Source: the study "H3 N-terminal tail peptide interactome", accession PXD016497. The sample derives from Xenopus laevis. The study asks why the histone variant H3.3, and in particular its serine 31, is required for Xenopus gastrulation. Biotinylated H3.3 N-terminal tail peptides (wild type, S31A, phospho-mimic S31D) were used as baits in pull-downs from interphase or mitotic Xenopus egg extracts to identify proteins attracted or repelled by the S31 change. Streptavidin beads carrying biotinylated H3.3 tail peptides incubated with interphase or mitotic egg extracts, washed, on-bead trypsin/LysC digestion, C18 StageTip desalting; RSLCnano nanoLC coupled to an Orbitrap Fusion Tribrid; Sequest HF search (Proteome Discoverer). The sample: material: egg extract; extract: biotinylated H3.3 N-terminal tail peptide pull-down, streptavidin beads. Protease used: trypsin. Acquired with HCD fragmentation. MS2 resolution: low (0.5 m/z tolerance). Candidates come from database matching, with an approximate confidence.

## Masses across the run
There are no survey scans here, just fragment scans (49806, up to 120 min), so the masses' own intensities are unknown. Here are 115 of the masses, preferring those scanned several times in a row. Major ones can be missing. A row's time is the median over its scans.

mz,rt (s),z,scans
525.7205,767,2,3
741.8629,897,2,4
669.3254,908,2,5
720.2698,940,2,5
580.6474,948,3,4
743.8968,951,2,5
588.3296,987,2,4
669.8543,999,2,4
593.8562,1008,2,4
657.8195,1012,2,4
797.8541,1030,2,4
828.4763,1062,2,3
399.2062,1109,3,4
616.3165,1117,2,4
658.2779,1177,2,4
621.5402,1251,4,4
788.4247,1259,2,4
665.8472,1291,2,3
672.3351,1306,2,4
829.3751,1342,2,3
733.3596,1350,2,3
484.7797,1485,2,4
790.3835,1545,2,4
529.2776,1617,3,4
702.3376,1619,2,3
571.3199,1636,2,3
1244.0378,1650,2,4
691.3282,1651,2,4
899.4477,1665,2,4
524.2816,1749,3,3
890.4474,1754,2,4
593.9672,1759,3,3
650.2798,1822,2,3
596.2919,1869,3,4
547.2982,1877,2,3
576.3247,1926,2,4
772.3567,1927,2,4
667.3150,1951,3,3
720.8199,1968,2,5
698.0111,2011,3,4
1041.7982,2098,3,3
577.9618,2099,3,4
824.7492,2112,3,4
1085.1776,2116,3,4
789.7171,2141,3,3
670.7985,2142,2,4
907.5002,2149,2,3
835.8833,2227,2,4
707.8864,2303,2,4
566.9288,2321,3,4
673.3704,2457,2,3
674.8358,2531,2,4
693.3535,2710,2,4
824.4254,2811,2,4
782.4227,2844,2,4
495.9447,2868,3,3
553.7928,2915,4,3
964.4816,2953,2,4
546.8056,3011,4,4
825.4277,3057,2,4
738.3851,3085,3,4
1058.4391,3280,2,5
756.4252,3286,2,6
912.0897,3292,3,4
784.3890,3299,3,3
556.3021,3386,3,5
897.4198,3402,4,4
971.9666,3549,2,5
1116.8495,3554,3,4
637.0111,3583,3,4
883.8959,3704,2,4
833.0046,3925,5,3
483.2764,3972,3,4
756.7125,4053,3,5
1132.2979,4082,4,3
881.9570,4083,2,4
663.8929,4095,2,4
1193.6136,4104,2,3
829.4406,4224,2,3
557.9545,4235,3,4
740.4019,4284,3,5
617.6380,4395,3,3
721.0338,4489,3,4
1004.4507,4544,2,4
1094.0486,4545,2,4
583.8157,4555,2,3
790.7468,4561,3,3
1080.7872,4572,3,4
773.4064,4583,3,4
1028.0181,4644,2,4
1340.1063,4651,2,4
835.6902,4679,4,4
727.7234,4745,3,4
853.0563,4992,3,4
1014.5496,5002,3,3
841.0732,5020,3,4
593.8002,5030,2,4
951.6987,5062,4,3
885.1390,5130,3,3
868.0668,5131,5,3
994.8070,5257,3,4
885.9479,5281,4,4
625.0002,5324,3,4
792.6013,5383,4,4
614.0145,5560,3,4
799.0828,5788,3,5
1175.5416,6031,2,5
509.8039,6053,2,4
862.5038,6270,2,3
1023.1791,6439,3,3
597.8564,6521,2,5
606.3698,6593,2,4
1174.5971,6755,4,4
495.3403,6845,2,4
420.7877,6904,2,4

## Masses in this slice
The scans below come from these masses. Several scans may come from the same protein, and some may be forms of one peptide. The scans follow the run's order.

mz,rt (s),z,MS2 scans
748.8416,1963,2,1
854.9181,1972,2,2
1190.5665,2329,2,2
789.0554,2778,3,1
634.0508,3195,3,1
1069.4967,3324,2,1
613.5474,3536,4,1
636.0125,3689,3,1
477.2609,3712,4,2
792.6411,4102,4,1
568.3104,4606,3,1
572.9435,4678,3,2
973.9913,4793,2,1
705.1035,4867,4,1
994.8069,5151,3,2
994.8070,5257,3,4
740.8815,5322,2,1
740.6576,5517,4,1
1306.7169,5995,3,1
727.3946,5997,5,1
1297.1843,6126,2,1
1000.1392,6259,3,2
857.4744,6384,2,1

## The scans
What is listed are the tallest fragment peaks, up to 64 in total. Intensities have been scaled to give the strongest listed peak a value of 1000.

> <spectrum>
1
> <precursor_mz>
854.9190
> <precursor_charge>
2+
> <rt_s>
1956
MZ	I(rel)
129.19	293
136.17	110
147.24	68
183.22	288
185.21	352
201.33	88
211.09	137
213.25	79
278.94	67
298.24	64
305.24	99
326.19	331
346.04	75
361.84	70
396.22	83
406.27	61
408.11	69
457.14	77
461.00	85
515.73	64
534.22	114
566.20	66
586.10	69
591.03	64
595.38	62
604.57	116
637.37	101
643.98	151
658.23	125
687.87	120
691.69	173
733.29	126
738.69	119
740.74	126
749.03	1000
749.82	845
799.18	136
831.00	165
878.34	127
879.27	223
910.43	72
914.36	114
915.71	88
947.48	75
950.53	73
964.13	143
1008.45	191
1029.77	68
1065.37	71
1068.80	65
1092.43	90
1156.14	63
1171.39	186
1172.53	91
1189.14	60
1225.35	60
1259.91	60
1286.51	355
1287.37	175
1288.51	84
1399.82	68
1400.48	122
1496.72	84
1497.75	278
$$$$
Best hit: LVPLDYEDDDKTSAK (99%)
From: RNA-binding protein 25 (rbm25.S, Q08B25)
Fragment annotation: y1-H2O 129.19; imm. Y 136.17; y1 147.24; a2 185.21; b2 213.25; y3 305.24; y4 406.27; y5 534.22; y10(2+) 586.10; y13(2+) 749.03; y8 879.27; y9 1008.45; y10 1171.39; y10 isotope 1172.53; y11 1286.51; y11 isotope 1287.37; y13 1496.72

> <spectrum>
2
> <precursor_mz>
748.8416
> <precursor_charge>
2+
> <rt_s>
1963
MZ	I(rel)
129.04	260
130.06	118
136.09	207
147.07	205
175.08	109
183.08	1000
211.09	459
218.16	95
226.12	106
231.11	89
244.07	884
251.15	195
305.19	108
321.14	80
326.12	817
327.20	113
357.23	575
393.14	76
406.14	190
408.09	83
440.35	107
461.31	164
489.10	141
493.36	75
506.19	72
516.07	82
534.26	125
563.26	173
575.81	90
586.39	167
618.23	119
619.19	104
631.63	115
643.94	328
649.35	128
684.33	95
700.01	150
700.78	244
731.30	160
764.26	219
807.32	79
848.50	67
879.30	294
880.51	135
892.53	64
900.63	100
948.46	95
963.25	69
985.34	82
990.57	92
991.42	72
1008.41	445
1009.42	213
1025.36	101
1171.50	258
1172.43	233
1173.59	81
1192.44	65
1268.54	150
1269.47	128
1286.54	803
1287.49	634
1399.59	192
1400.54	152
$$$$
Against scan 1, the neutral mass is about 212.15 Da lighter. The peaks in common include that scan's y3, y4, y5, y8, y9, y10, y10(2+) and y11.
Best hit: PLDYEDDDKTSAK (99%)
From: RNA-binding protein 25 (rbm25.S, Q08B25)
Fragment annotation: y1-H2O 129.04; imm. Y 136.09; y1 147.07; a2 183.08; b2 211.09; y2 218.16; y3 305.19; b3 326.12; y4 406.14; y8(2+) 440.35; b4 489.10; y5 534.26; y10(2+) 586.39; b5 618.23; y11(2+) 643.94; y6 649.35; y12(2+) 700.78; y7 764.26; y8 879.30; b8 963.25; y9 1008.41; y9 isotope 1009.42; y10 1171.50; y10 isotope 1172.43; b10 1192.44; y11-H2O 1268.54; y11 1286.54; y11 isotope 1287.49; y12 1399.59; y12 isotope 1400.54

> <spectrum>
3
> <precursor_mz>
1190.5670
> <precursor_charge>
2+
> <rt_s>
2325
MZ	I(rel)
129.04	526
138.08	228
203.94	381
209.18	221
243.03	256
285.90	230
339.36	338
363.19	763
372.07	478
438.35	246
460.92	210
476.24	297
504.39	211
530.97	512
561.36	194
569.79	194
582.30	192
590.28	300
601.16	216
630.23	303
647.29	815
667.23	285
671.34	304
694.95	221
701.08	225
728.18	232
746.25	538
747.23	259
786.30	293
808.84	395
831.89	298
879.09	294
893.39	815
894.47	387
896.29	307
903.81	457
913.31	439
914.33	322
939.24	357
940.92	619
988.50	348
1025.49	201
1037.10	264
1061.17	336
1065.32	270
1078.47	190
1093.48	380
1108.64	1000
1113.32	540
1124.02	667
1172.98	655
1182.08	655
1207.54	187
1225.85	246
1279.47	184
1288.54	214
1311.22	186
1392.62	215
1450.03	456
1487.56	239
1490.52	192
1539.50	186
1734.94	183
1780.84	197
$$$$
Best hit: NKENDENSGPTTTVFVGNISEK (99%)
From: RNA-binding protein 25 (rbm25.S, Q08B25)
Fragment annotation: y1-H2O 129.04; b2 243.03; y3 363.19; b3 372.07; y4 476.24; y5 590.28; b5 601.16; y6 647.29; b13(2+) 694.95; y7 746.25; y7 isotope 747.23; y8 893.39; y8 isotope 894.47; b8-H2O 913.31; b8-H2O isotope 914.33; b9 988.50; y10 1093.48; y13 1392.62; y14 1450.03; b14 1487.56

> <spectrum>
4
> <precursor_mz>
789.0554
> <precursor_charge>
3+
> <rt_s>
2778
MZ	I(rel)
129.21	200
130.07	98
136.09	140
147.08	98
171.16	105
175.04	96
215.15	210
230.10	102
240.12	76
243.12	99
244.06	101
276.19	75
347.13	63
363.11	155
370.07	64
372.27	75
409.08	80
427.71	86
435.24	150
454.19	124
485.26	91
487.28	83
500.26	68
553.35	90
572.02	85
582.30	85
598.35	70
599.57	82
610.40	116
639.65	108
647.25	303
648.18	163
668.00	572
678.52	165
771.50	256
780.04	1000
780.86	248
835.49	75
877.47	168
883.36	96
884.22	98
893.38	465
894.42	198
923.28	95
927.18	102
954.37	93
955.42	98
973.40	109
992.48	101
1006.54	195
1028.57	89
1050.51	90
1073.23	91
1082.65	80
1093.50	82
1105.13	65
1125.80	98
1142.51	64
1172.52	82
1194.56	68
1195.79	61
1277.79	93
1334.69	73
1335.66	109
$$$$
Best hit: NKEIDDNSGPTTTVFVGNISEK (99%)
From: a variant or close relative of RNA-binding protein 25 (rbm25.S, Q08B25)
Fragment annotation: y1 147.08; a2 215.15; b2 243.12; y2 276.19; y3 363.11; b3 372.27; b4 485.26; b9(2+) 487.28; b5-H2O 582.30; y6 647.25; y17(2+) 883.36; y8 893.38; y8 isotope 894.42; b9-H2O 955.42; b9 973.40; y9 992.48; y10 1093.50; y21(2+) 1125.80; y11 1194.56

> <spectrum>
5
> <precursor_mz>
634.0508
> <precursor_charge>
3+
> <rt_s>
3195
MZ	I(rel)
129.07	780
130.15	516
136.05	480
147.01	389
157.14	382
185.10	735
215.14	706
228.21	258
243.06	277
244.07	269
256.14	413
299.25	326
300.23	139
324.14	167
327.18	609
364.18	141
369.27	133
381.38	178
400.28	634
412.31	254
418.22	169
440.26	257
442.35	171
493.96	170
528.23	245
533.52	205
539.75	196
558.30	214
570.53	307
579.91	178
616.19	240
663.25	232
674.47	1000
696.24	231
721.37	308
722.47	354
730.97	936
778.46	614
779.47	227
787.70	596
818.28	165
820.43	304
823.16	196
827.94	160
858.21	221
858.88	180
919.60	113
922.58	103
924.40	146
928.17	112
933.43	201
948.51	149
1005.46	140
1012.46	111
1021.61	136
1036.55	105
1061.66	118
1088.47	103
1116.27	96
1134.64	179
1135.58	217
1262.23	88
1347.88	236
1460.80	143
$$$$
Best hit: IAAAILGGVDQIHIKPGVK (99%)
From: rRNA 2'-O-methyltransferase fibrillarin (fbl, P22232)
Fragment annotation: y1-H2O 129.07; y1 147.01; a2 157.14; b2 185.10; a3 or y2-H2O 228.21; b3 256.14; b4 327.18; y4 400.28; a5 or y11(3+) 412.31; b5 440.26; y5 528.23; b16(3+) 533.52; y13(2+) 674.47; y14(2+) 730.97; y7 778.46; y7 isotope 779.47; y15(2+) 787.70; y16(2+) 823.16; b17(2+) 827.94; y17(2+) 858.88; y10 1134.64; y13 1347.88; y14 1460.80

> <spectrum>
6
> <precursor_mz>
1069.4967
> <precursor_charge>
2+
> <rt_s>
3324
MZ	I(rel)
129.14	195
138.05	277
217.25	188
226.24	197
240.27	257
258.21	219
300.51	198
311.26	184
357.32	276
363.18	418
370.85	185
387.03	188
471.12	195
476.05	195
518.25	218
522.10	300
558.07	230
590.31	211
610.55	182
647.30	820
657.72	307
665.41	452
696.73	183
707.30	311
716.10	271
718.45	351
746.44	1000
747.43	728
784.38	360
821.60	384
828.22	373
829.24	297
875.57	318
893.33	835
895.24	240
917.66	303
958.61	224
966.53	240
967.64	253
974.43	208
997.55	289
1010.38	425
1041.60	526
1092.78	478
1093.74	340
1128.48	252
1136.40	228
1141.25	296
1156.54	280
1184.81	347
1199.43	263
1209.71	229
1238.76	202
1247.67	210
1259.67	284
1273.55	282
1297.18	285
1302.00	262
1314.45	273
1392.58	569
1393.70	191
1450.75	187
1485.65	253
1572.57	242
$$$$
Against scan 3, this peptide measures about 242.14 Da lighter. Recurring here: that scan's y3, y4, y5, y6, y7 and y8.
Best hit: ENDENSGPTTTVFVGNISEK (90%)
From: RNA-binding protein 25 (rbm25.S, Q08B25)
Fragment annotation: y1-H2O 129.14; b2-H2O 226.24; y2-H2O 258.21; y3 363.18; b4-NH3 471.12; y4 476.05; y5 590.31; y6 647.30; y7 746.44; y8 893.33; y9-H2O 974.43; b11-H2O 1128.48; y13 or b13 1392.58

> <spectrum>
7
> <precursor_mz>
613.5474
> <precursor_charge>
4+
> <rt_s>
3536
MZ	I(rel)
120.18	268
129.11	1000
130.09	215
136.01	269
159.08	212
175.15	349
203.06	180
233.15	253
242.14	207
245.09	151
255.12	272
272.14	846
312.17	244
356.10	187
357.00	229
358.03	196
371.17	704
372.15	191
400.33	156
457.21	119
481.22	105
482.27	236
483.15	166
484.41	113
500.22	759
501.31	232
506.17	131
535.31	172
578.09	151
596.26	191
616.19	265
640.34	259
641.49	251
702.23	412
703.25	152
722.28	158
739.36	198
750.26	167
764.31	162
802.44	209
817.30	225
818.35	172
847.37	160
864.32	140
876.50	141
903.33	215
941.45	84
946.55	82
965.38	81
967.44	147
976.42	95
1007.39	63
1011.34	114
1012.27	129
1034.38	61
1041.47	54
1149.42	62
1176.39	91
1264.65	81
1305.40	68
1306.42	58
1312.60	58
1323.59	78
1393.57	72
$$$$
Best hit: KLPVDSVFNKFDDEDSDEVPR (99%)
From: RNA-binding protein 25 (rbm25.S, Q08B25)
Fragment annotation: imm. F 120.18; y1 175.15; b2 242.14; y2-NH3 255.12; y2 272.14; y3 371.17; y3 isotope 372.15; y4-H2O 482.27; y4 500.22; y4 isotope 501.31; b5-H2O 535.31; b6 640.34; y6 702.23; y6 isotope 703.25; b7 739.36; y7 817.30; b17-H2O(2+) 967.44; b17(2+) 976.42; y17(2+) 1007.39; y10 1176.39; y11-H2O 1305.40; y11 1323.59

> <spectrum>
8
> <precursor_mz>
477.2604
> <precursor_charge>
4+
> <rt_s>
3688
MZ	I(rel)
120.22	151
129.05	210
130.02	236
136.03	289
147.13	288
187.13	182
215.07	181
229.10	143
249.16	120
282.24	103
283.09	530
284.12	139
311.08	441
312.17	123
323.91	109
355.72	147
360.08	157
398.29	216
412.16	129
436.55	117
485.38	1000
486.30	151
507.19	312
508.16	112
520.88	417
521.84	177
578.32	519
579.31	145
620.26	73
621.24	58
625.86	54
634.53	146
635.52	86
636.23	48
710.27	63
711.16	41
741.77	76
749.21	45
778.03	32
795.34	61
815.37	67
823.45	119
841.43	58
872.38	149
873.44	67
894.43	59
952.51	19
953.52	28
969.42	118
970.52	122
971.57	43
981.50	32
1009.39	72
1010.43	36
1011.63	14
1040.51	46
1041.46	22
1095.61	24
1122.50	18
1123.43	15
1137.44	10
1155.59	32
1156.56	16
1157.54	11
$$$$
Best hit: FYITIIDAPGHRDFIK (99%)
From: Elongation factor 1-alpha, oocyte form (eef1ao, P17507)
Fragment annotation: y1-H2O 129.05; y1-NH3 130.02; imm. Y 136.03; y1 147.13; a2 283.09; b2 311.08; y8(3+) 323.91; y8(2+) 485.38; b4-H2O 507.19; b4-H2O isotope 508.16; y9(2+) 520.88; y10(2+) 578.32; b5-H2O 620.26; y11-H2O(2+) 625.86; y6 815.37; y7 872.38; y7 isotope 873.44; y8 969.42; y9 1040.51; y9 isotope 1041.46; y10 1155.59; y10 isotope 1156.56

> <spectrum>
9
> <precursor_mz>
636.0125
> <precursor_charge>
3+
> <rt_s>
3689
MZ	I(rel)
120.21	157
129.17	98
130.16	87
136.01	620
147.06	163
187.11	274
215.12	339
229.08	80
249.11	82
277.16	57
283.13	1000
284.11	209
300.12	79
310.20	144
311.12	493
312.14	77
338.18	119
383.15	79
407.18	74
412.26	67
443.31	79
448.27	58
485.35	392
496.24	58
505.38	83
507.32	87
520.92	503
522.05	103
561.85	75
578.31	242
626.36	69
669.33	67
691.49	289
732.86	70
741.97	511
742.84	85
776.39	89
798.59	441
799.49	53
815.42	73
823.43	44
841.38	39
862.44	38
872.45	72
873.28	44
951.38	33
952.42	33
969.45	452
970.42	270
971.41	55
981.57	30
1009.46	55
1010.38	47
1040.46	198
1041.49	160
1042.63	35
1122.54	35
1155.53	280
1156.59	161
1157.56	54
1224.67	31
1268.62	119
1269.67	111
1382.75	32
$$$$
The same neutral mass as scan 8, at another charge and at about the same time. Recurring here: scan 8's y6, y7, y8, y8(2+), y9, y9(2+), y10 and y10(2+).
Best hit: FYITIIDAPGHRDFIK (99%)
From: Elongation factor 1-alpha, oocyte form (eef1ao, P17507)
Fragment annotation: imm. Y 136.01; y1 147.06; a2 283.13; b2 311.12; y3 407.18; y8(2+) 485.35; y9(2+) 520.92; y10(2+) 578.31; y12(2+) 691.49; y13-H2O(2+) 732.86; y13(2+) 741.97; y14(2+) 798.59; y6 815.42; y7 872.45; y7 isotope 873.28; y8-NH3 952.42; y8 969.45; y8 isotope 970.42; y9 1040.46; y9 isotope 1041.49; y10 1155.53; y10 isotope 1156.59; y11 1268.62; y11 isotope 1269.67

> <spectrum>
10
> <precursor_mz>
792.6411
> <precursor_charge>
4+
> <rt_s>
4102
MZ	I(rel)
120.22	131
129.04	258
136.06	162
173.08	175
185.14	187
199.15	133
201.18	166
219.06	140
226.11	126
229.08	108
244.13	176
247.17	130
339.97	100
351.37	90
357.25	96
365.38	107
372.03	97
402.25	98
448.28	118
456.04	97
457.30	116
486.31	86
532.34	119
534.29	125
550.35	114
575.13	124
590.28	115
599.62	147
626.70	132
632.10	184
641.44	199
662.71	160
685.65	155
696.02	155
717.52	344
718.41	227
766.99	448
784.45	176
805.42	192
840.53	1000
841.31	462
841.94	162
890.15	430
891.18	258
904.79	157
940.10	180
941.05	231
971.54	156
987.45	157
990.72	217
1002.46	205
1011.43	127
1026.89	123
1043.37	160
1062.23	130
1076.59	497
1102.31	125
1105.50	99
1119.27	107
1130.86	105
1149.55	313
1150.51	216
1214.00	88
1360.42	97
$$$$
Best hit: NKENDENSGPTTTVFVGNISEKASDMLIR selected as M+1 (98%)
From: RNA-binding protein 25 (rbm25.S, Q08B25)
Fragment annotation: imm. F 120.22; y3(2+) 201.18; b2-NH3 226.11; b3 372.03; b4 486.31; y4 532.34; y11(2+) 632.10; y13(2+) 717.52; y14(2+) 766.99; y7 805.42; y15(2+) 840.53; y16(2+) 890.15; y10 1149.55; y10 isotope 1150.51

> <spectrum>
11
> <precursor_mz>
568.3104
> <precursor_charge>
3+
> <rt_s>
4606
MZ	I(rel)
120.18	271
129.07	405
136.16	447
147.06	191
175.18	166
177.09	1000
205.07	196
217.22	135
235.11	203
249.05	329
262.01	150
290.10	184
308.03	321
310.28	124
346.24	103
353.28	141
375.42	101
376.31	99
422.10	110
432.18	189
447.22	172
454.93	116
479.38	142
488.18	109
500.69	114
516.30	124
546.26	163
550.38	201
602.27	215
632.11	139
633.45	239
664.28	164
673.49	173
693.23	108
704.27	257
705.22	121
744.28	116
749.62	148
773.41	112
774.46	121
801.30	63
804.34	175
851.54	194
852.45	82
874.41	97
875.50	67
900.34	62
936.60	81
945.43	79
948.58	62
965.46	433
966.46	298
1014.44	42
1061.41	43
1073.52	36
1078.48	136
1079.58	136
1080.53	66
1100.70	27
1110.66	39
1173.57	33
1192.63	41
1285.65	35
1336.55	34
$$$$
Best hit: GFGSYLLNFASVATKK (99%)
From: Synapse-associated protein 1 (syap1.L, Q6IR97)
Fragment annotation: y1-H2O 129.07; imm. Y 136.16; y1 147.06; b4(2+) 175.18; a2 177.09; b2 205.07; b3 262.01; y4 447.22; y5 546.26; y6 633.45; b13(2+) 664.28; y7 704.27; y7 isotope 705.22; y8 851.54; y9 965.46; y9 isotope 966.46; y10 1078.48; y11-H2O 1173.57

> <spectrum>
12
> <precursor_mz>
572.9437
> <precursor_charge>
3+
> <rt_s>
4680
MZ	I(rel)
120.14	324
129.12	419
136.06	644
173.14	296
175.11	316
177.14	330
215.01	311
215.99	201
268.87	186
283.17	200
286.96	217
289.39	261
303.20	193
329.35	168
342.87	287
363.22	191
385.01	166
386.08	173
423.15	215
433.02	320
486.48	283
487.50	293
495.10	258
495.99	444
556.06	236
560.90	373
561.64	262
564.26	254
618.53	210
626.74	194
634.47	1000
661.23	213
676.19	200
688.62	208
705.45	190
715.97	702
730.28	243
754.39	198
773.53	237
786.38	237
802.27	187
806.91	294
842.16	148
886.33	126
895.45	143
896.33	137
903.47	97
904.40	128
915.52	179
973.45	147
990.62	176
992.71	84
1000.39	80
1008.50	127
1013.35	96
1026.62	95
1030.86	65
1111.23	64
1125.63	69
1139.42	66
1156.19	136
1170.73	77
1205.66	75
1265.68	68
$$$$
Best hit: NGDYFMSPLDFVRR (99%)
From: MGC69168 protein (slc25a13.L, Q6PCF1)
Fragment annotation: imm. F 120.14; imm. Y 136.06; y1 175.11; b3 286.96; y4(2+) 289.39; y8-H2O(2+) 486.48; y8(2+) 495.10; y9(2+) 560.90; y10(2+) 634.47; y11(2+) 715.97; y12(2+) 773.53; y13(2+) 802.27

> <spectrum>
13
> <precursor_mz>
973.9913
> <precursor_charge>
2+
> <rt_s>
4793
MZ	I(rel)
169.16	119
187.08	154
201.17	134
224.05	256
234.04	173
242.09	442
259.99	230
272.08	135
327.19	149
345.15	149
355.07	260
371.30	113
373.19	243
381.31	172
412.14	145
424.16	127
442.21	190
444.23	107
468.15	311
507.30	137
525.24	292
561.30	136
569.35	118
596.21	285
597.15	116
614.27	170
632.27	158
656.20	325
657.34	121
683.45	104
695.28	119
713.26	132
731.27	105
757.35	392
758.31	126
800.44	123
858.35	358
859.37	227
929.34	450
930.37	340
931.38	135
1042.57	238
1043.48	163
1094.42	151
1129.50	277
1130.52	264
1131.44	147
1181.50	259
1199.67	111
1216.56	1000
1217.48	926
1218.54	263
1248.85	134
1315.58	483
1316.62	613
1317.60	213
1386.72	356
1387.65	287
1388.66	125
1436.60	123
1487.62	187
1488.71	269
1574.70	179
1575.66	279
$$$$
Best hit: ASTLSTAVSSLATTGMSFSK (99%)
From: Phosphatidylinositol-binding clathrin assembly protein (picalml.L, A0A8J1LHX3)
Fragment annotation: y2 234.04; b3-H2O 242.09; b3 259.99; a4 345.15; b4-H2O 355.07; b4 373.19; y3 381.31; b5-H2O 442.21; y4 468.15; b6 561.30; b7-H2O 614.27; b7 632.27; y6 656.20; y6 isotope 657.34; b8-H2O 713.26; b8 731.27; y7 757.35; y7 isotope 758.31; b9-H2O 800.44; y8 858.35; y8 isotope 859.37; y9 929.34; y9 isotope 930.37; y10 1042.57; y10 isotope 1043.48; y11 1129.50; y12 1216.56; y12 isotope 1217.48; y13 1315.58; y14 1386.72; y14 isotope 1387.65; y15 1487.62; y16 1574.70

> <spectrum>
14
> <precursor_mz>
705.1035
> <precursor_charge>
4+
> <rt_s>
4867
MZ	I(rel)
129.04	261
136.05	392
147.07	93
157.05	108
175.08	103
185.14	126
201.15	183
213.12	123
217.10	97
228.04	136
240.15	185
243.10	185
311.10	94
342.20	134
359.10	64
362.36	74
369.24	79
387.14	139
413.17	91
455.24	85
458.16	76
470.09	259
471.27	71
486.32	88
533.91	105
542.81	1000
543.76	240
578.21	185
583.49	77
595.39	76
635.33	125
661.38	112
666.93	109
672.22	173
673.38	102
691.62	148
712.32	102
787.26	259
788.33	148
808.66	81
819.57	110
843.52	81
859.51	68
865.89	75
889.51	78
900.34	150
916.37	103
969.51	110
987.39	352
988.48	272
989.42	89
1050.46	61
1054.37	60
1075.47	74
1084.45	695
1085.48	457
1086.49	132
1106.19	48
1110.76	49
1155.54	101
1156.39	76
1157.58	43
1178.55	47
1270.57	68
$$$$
Best hit: GSIEVLIKEYSSELNAPSLDSDSHAR (99%)
From: RNA-binding protein 25 (rbm25.S, Q08B25)
Fragment annotation: imm. Y 136.05; y1-H2O 157.05; y1 175.08; y2-H2O 228.04; b3-H2O 240.15; a4 359.10; b4-H2O 369.24; b4 387.14; a5 458.16; y4 470.09; y4 isotope 471.27; b5 486.32; y10(2+) 542.81; y11(2+) 578.21; y12(2+) 635.33; y6 672.22; y13(2+) 691.62; b7 712.32; y7 787.26; y7 isotope 788.33; y16(2+) 843.52; y8 900.34; b9 969.51; y9 987.39; y9 isotope 988.48; y10 1084.45; y10 isotope 1085.48; y11 1155.54; y11 isotope 1156.39

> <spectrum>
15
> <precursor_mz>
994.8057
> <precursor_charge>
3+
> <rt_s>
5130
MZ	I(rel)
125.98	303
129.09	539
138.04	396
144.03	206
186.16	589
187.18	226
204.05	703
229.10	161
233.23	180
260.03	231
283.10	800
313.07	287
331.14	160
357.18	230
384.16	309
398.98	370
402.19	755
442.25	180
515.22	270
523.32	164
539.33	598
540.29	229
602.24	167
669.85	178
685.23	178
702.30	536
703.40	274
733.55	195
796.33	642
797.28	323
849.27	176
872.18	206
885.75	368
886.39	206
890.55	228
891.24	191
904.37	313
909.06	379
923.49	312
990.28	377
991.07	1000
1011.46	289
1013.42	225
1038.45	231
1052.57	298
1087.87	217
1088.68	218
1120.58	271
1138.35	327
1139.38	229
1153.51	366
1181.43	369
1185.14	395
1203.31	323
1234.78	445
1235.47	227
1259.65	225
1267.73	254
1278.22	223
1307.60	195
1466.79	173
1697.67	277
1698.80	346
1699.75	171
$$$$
Best hit: SGDAAIVEM(ox)IPGKPMCVESFSDYPPLGR (99%)
From: Elongation factor 1-alpha, oocyte form (eef1ao, P17507)
Fragment annotation: b3 260.03; b4-H2O 313.07; b4 331.14; b5-H2O 384.16; b5 402.19; y4 442.25; b6 515.22; y5 539.33; y5 isotope 540.29; y6-NH3 685.23; y6 702.30; y6 isotope 703.40; y15(2+) or b17-H2O(2+) 849.27; b9-H2O 872.18; y8-H2O 886.39; b9 890.55; y8 904.37; y18(2+) 990.28; y19-NH3(2+) or y19-H2O(2+) 1038.45; y20(2+) 1120.58; y10 1138.35; y10 isotope 1139.38; y21(2+) 1185.14; y22(2+) 1234.78; y11 1267.73; y15 1697.67; y15 isotope 1698.80

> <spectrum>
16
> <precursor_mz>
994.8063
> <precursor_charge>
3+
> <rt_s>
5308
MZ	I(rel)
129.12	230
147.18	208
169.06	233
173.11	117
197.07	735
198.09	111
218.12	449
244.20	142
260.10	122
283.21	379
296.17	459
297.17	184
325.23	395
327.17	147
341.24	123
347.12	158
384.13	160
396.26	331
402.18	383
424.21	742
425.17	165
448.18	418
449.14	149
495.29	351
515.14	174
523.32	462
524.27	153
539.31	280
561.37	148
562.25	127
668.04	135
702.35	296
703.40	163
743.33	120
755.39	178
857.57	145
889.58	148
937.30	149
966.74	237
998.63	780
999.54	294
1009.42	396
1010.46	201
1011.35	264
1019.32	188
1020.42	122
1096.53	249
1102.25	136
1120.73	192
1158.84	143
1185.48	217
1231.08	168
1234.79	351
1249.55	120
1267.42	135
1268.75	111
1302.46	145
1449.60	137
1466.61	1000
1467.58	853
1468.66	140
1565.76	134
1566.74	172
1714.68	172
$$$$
The same precursor as scan 15, but 3 min later. A modification may sit on another residue here, which would move the fragments between the two sites. Recurring here: scan 15's b5, b6, y5, y6, y11, y20(2+), y21(2+) and y22(2+).
Best hit: SGDAAIVEMIPGKPM(ox)CVESFSDYPPLGR (90%)
From: Elongation factor 1-alpha, oocyte form (eef1ao, P17507)
Fragment annotation: y3(2+) 173.11; b3 260.10; y3-H2O 327.17; b5-H2O 384.13; b5 402.18; y4-H2O 424.21; y4-H2O isotope 425.17; b6 515.14; y5 539.31; y6 702.35; y6 isotope 703.40; b8 743.33; y15(2+) 857.57; b19(2+) 966.74; y18(2+) 998.63; y20(2+) 1120.73; y21(2+) 1185.48; y22(2+) 1234.79; y11-H2O 1249.55; y11 1267.42

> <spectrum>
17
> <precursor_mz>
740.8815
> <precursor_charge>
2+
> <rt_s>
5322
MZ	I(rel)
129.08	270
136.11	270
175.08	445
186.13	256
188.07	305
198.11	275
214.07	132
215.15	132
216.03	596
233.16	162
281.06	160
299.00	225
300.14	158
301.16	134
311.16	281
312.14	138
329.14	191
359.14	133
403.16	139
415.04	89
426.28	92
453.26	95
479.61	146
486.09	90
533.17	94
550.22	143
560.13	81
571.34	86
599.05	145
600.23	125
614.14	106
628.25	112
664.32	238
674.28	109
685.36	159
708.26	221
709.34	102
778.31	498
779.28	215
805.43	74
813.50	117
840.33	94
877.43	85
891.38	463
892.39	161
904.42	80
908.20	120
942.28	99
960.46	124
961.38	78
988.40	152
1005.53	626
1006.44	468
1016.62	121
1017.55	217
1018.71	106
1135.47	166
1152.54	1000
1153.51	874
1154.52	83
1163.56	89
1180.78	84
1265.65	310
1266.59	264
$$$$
Best hit: NTLFNLNNFLDR (99%)
From: Phosphatidylinositol-binding clathrin assembly protein (picalml.L, A0A8J1LHX3)
Fragment annotation: y1 175.08; a2 188.07; b2-H2O 198.11; b2 216.03; b3-H2O 311.16; b3 329.14; y3 403.16; y4 550.22; y5 664.32; b6-H2O 685.36; y6 778.31; y6 isotope 779.28; y7 891.38; y7 isotope 892.39; y8-NH3 988.40; y8 1005.53; y8 isotope 1006.44; y9-NH3 1135.47; y9 1152.54; y9 isotope 1153.51; a10 1163.56; y10 1265.65; y10 isotope 1266.59

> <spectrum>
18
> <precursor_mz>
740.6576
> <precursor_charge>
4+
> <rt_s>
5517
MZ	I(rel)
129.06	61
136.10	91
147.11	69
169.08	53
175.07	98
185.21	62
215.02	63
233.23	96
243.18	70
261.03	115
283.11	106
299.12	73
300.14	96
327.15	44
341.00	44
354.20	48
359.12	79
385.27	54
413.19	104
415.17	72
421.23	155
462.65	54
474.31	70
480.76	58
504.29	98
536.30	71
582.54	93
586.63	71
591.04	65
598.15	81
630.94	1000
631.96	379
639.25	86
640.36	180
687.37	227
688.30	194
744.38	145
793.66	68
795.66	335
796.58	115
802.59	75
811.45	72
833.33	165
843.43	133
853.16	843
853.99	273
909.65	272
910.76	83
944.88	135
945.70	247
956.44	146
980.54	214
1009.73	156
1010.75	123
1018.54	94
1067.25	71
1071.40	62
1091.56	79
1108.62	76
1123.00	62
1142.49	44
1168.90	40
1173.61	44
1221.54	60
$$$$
Best hit: EGNASGVTLLEALDCIIPPQRPTAKPLR (99%)
From: Elongation factor 1-alpha, oocyte form (eef1ao, P17507)
Fragment annotation: b2-H2O 169.08; y1 175.07; b3-H2O 283.11; b4-H2O 354.20; y3 385.27; y10(2+) 582.54; b7-NH3 598.15; y11(2+) 630.94; y12(2+) 687.37; y14(2+) 795.66; b9-H2O 811.45; y15(2+) 853.16; y16(2+) 909.65; y18(2+) 1009.73; b11 1071.40; b12 1142.49

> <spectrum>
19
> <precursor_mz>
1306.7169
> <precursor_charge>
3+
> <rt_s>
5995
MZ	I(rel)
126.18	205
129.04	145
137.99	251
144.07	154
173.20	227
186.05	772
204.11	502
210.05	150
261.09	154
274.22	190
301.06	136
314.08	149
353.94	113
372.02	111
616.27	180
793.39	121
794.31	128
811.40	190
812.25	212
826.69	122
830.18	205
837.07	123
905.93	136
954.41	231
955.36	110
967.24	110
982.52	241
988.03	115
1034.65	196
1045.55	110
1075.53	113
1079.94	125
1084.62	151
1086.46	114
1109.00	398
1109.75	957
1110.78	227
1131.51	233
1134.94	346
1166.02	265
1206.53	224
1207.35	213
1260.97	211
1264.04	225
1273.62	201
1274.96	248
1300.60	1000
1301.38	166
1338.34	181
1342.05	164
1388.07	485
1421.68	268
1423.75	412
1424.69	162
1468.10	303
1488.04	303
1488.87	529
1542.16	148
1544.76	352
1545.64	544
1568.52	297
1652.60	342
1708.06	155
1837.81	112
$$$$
Best hit: EGNASGVTLLEALDCIIPPQRPTAKPLRLPLQDVYK selected as M+2 (85%); alternatively EGNASGVTLLEALDCIIPPQ(deam)RPTAKPLRLPLQDVYK selected as M+1 (5%)
A deamidated peptide is hard to tell from a heavier isotope of the unmodified one.
From: Elongation factor 1-alpha, oocyte form (eef1ao, P17507)
Fragment annotation for the first candidate: y1-H2O 129.04; b3 301.06; b4 372.02; b9-H2O 811.40; y19(2+) 1109.00; y9 1131.51; y20(2+) 1166.02; y22(2+) 1273.62; y24(2+) 1388.07; y25(2+) 1423.75; y26(2+) 1488.04; y27(2+) 1544.76

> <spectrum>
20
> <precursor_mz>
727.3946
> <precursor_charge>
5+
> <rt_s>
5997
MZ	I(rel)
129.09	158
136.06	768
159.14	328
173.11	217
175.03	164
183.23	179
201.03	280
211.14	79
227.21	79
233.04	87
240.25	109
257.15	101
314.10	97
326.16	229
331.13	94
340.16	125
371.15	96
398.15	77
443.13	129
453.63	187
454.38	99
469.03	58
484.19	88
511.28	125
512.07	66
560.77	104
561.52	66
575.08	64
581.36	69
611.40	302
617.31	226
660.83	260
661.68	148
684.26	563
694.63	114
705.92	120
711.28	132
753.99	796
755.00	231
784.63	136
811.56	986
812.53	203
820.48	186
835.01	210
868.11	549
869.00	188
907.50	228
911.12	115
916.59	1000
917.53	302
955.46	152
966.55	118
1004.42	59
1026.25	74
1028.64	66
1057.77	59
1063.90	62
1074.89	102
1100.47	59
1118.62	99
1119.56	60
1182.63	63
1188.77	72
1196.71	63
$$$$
Best hit: SLIEKIPTAKPELFAYPLDWSIVDTTLMERR (99%)
From: RNA-binding protein 25 (rbm25.S, Q08B25)
Fragment annotation: imm. Y 136.06; imm. W 159.14; a2 173.11; y1 175.03; b2 201.03; b3 314.10; y2 331.13; b4 or y3-NH3 443.13; y7(2+) 453.63; y8(2+) 511.28; y9(2+) 560.77; y15(3+) 611.40; y10(2+) 617.31; y11(2+) 660.83; b6 684.26; y12(2+) 753.99; b14(2+) 784.63; y13(2+) or b15-NH3(2+) 811.56; y14(2+) 868.11; y15-H2O(2+) 907.50; y15(2+) 916.59; y8-NH3 1004.42; b19(2+) 1063.90; y30(3+) 1182.63

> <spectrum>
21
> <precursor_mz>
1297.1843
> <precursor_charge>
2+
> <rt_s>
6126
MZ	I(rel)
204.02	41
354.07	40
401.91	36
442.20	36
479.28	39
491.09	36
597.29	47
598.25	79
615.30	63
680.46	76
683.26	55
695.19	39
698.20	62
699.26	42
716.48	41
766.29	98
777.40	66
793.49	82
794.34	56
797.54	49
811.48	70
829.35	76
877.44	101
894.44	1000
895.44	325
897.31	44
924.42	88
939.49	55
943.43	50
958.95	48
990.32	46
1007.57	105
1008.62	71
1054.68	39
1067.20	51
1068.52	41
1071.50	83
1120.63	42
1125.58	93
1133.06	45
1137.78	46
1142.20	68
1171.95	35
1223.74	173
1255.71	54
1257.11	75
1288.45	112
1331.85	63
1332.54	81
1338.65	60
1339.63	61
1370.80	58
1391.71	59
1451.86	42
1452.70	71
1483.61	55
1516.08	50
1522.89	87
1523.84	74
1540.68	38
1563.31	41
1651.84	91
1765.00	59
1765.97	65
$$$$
Best hit: EGNASGVTLLEALDCIIPPQRPTAK (99%)
From: Elongation factor 1-alpha, oocyte form (eef1ao, P17507)
Fragment annotation: b4-H2O 354.07; b5-NH3 442.20; b7-H2O 597.29; b7-NH3 598.25; b7 615.30; y6-NH3 683.26; b8-H2O 698.20; y7 797.54; b9-H2O 811.48; b9 829.35; y8-NH3 877.44; y8 894.44; y8 isotope 895.44; b10-H2O 924.42; y17(2+) 939.49; y9 1007.57; y9 isotope 1008.62; b11 1071.50; y10 1120.63; b12-NH3 1125.58; y11 1223.74; b13 1255.71; prec-H2O(2+) 1288.45; y12 1338.65; y12 isotope 1339.63; y13 1451.86; y14 1522.89; y14 isotope 1523.84; y15 1651.84; y16 1765.00; y16 isotope 1765.97

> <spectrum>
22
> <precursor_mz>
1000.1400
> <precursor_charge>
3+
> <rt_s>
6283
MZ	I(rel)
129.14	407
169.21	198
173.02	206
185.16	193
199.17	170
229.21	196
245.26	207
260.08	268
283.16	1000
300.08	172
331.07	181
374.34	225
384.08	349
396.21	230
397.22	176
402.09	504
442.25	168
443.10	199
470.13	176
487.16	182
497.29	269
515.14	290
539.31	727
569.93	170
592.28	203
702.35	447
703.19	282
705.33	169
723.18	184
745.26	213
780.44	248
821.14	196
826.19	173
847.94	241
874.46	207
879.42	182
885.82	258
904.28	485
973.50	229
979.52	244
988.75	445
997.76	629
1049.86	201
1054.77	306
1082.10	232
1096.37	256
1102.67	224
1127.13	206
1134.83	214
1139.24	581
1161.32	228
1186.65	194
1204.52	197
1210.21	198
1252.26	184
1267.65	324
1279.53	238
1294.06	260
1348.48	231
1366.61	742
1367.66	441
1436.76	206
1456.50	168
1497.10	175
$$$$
Compared with scan 16, this peptide measures about 16.00 Da heavier. The peaks in common include that scan's b3, b5, b6, y5, y6 and y11.
Best hit: SGDAAIVEM(ox)IPGKPM(ox)CVESFSDYPPLGR (95%)
From: Elongation factor 1-alpha, oocyte form (eef1ao, P17507)
Fragment annotation: b3 260.08; b4 331.07; b5-H2O 384.08; b5 402.09; y4 442.25; b6 515.14; y5 539.31; y10(2+) 569.93; y6 702.35; y8 904.28; y19(2+) 1054.77; y11 1267.65; b24(2+) 1279.53; y12 1366.61; y12 isotope 1367.66; y27(2+) 1456.50

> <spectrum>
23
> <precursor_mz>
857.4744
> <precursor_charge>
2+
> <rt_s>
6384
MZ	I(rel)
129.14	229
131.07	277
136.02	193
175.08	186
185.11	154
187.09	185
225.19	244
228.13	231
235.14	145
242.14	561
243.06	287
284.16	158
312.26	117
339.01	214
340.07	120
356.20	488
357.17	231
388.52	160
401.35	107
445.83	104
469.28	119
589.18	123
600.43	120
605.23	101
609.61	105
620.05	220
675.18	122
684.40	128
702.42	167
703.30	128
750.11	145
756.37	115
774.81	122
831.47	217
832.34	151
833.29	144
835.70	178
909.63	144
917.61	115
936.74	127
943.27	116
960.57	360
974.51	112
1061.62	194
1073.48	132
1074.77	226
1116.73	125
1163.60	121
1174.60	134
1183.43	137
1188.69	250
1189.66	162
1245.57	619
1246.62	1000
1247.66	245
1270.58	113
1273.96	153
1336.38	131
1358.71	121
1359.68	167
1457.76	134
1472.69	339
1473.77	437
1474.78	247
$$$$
Best hit: LQNIGDLEELTSLLR (99%)
From: Calponin-homology (CH) domain-containing protein (XELAEV_18010336mg, A0A974DUB4)
Fragment annotation: y1 175.08; b2-NH3 225.19; b2 242.14; b3 356.20; y3 401.35; b4 469.28; y6-H2O 684.40; y6 702.42; y7 831.47; y8 960.57; y9 1073.48; y10 1188.69; y10 isotope 1189.66; y11 1245.57; y12 1358.71; y13 1472.69

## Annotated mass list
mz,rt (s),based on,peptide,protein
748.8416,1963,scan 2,PLDYEDDDKTSAK,rbm25.S
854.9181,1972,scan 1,LVPLDYEDDDKTSAK,rbm25.S
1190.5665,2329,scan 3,NKENDENSGPTTTVFVGNISEK,rbm25.S
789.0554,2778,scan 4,NKEIDDNSGPTTTVFVGNISEK,a variant or close relative of rbm25.S
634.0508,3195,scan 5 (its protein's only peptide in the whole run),IAAAILGGVDQIHIKPGVK,fbl (rests on one peptide)
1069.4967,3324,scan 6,ENDENSGPTTTVFVGNISEK,rbm25.S
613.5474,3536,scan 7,KLPVDSVFNKFDDEDSDEVPR,rbm25.S
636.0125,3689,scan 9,FYITIIDAPGHRDFIK,eef1ao
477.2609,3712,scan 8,FYITIIDAPGHRDFIK,eef1ao
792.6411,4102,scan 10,NKENDENSGPTTTVFVGNISEKASDMLIR selected as M+1,rbm25.S
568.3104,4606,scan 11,GFGSYLLNFASVATKK,syap1.L
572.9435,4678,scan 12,NGDYFMSPLDFVRR,slc25a13.L
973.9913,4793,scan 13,ASTLSTAVSSLATTGMSFSK,picalml.L
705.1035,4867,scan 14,GSIEVLIKEYSSELNAPSLDSDSHAR,rbm25.S
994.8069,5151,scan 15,SGDAAIVEM(ox)IPGKPMCVESFSDYPPLGR,eef1ao
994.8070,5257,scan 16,SGDAAIVEMIPGKPM(ox)CVESFSDYPPLGR,eef1ao
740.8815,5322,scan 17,NTLFNLNNFLDR,picalml.L
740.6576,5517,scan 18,EGNASGVTLLEALDCIIPPQRPTAKPLR,eef1ao
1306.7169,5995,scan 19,EGNASGVTLLEALDCIIPPQRPTAKPLRLPLQDVYK selected as M+2,eef1ao
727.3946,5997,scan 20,SLIEKIPTAKPELFAYPLDWSIVDTTLMERR,rbm25.S
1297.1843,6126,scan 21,EGNASGVTLLEALDCIIPPQRPTAK,eef1ao
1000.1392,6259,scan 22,SGDAAIVEM(ox)IPGKPM(ox)CVESFSDYPPLGR,eef1ao
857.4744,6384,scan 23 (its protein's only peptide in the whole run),LQNIGDLEELTSLLR,Calponin-homology (CH) domain-containing protein (A0A974DUB4) (rests on one peptide)

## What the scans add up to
- Scans 1, 2, 3, 4, 6, 7, 10, 14 and 20: 9 peptides of RNA-binding protein 25 (rbm25.S, Q08B25) or of its close relatives.
- Scans 8, 9, 15, 16, 18, 19, 21 and 22: 5 peptides of Elongation factor 1-alpha, oocyte form (eef1ao, P17507). These scans cover residues 85-100, 220-255 and 396-423 of its 461 residues.
- Scans 13 and 17: 2 peptides of Phosphatidylinositol-binding clathrin assembly protein (picalml.L, A0A8J1LHX3). These scans cover residues 101-112 and 299-318 of its 664 residues.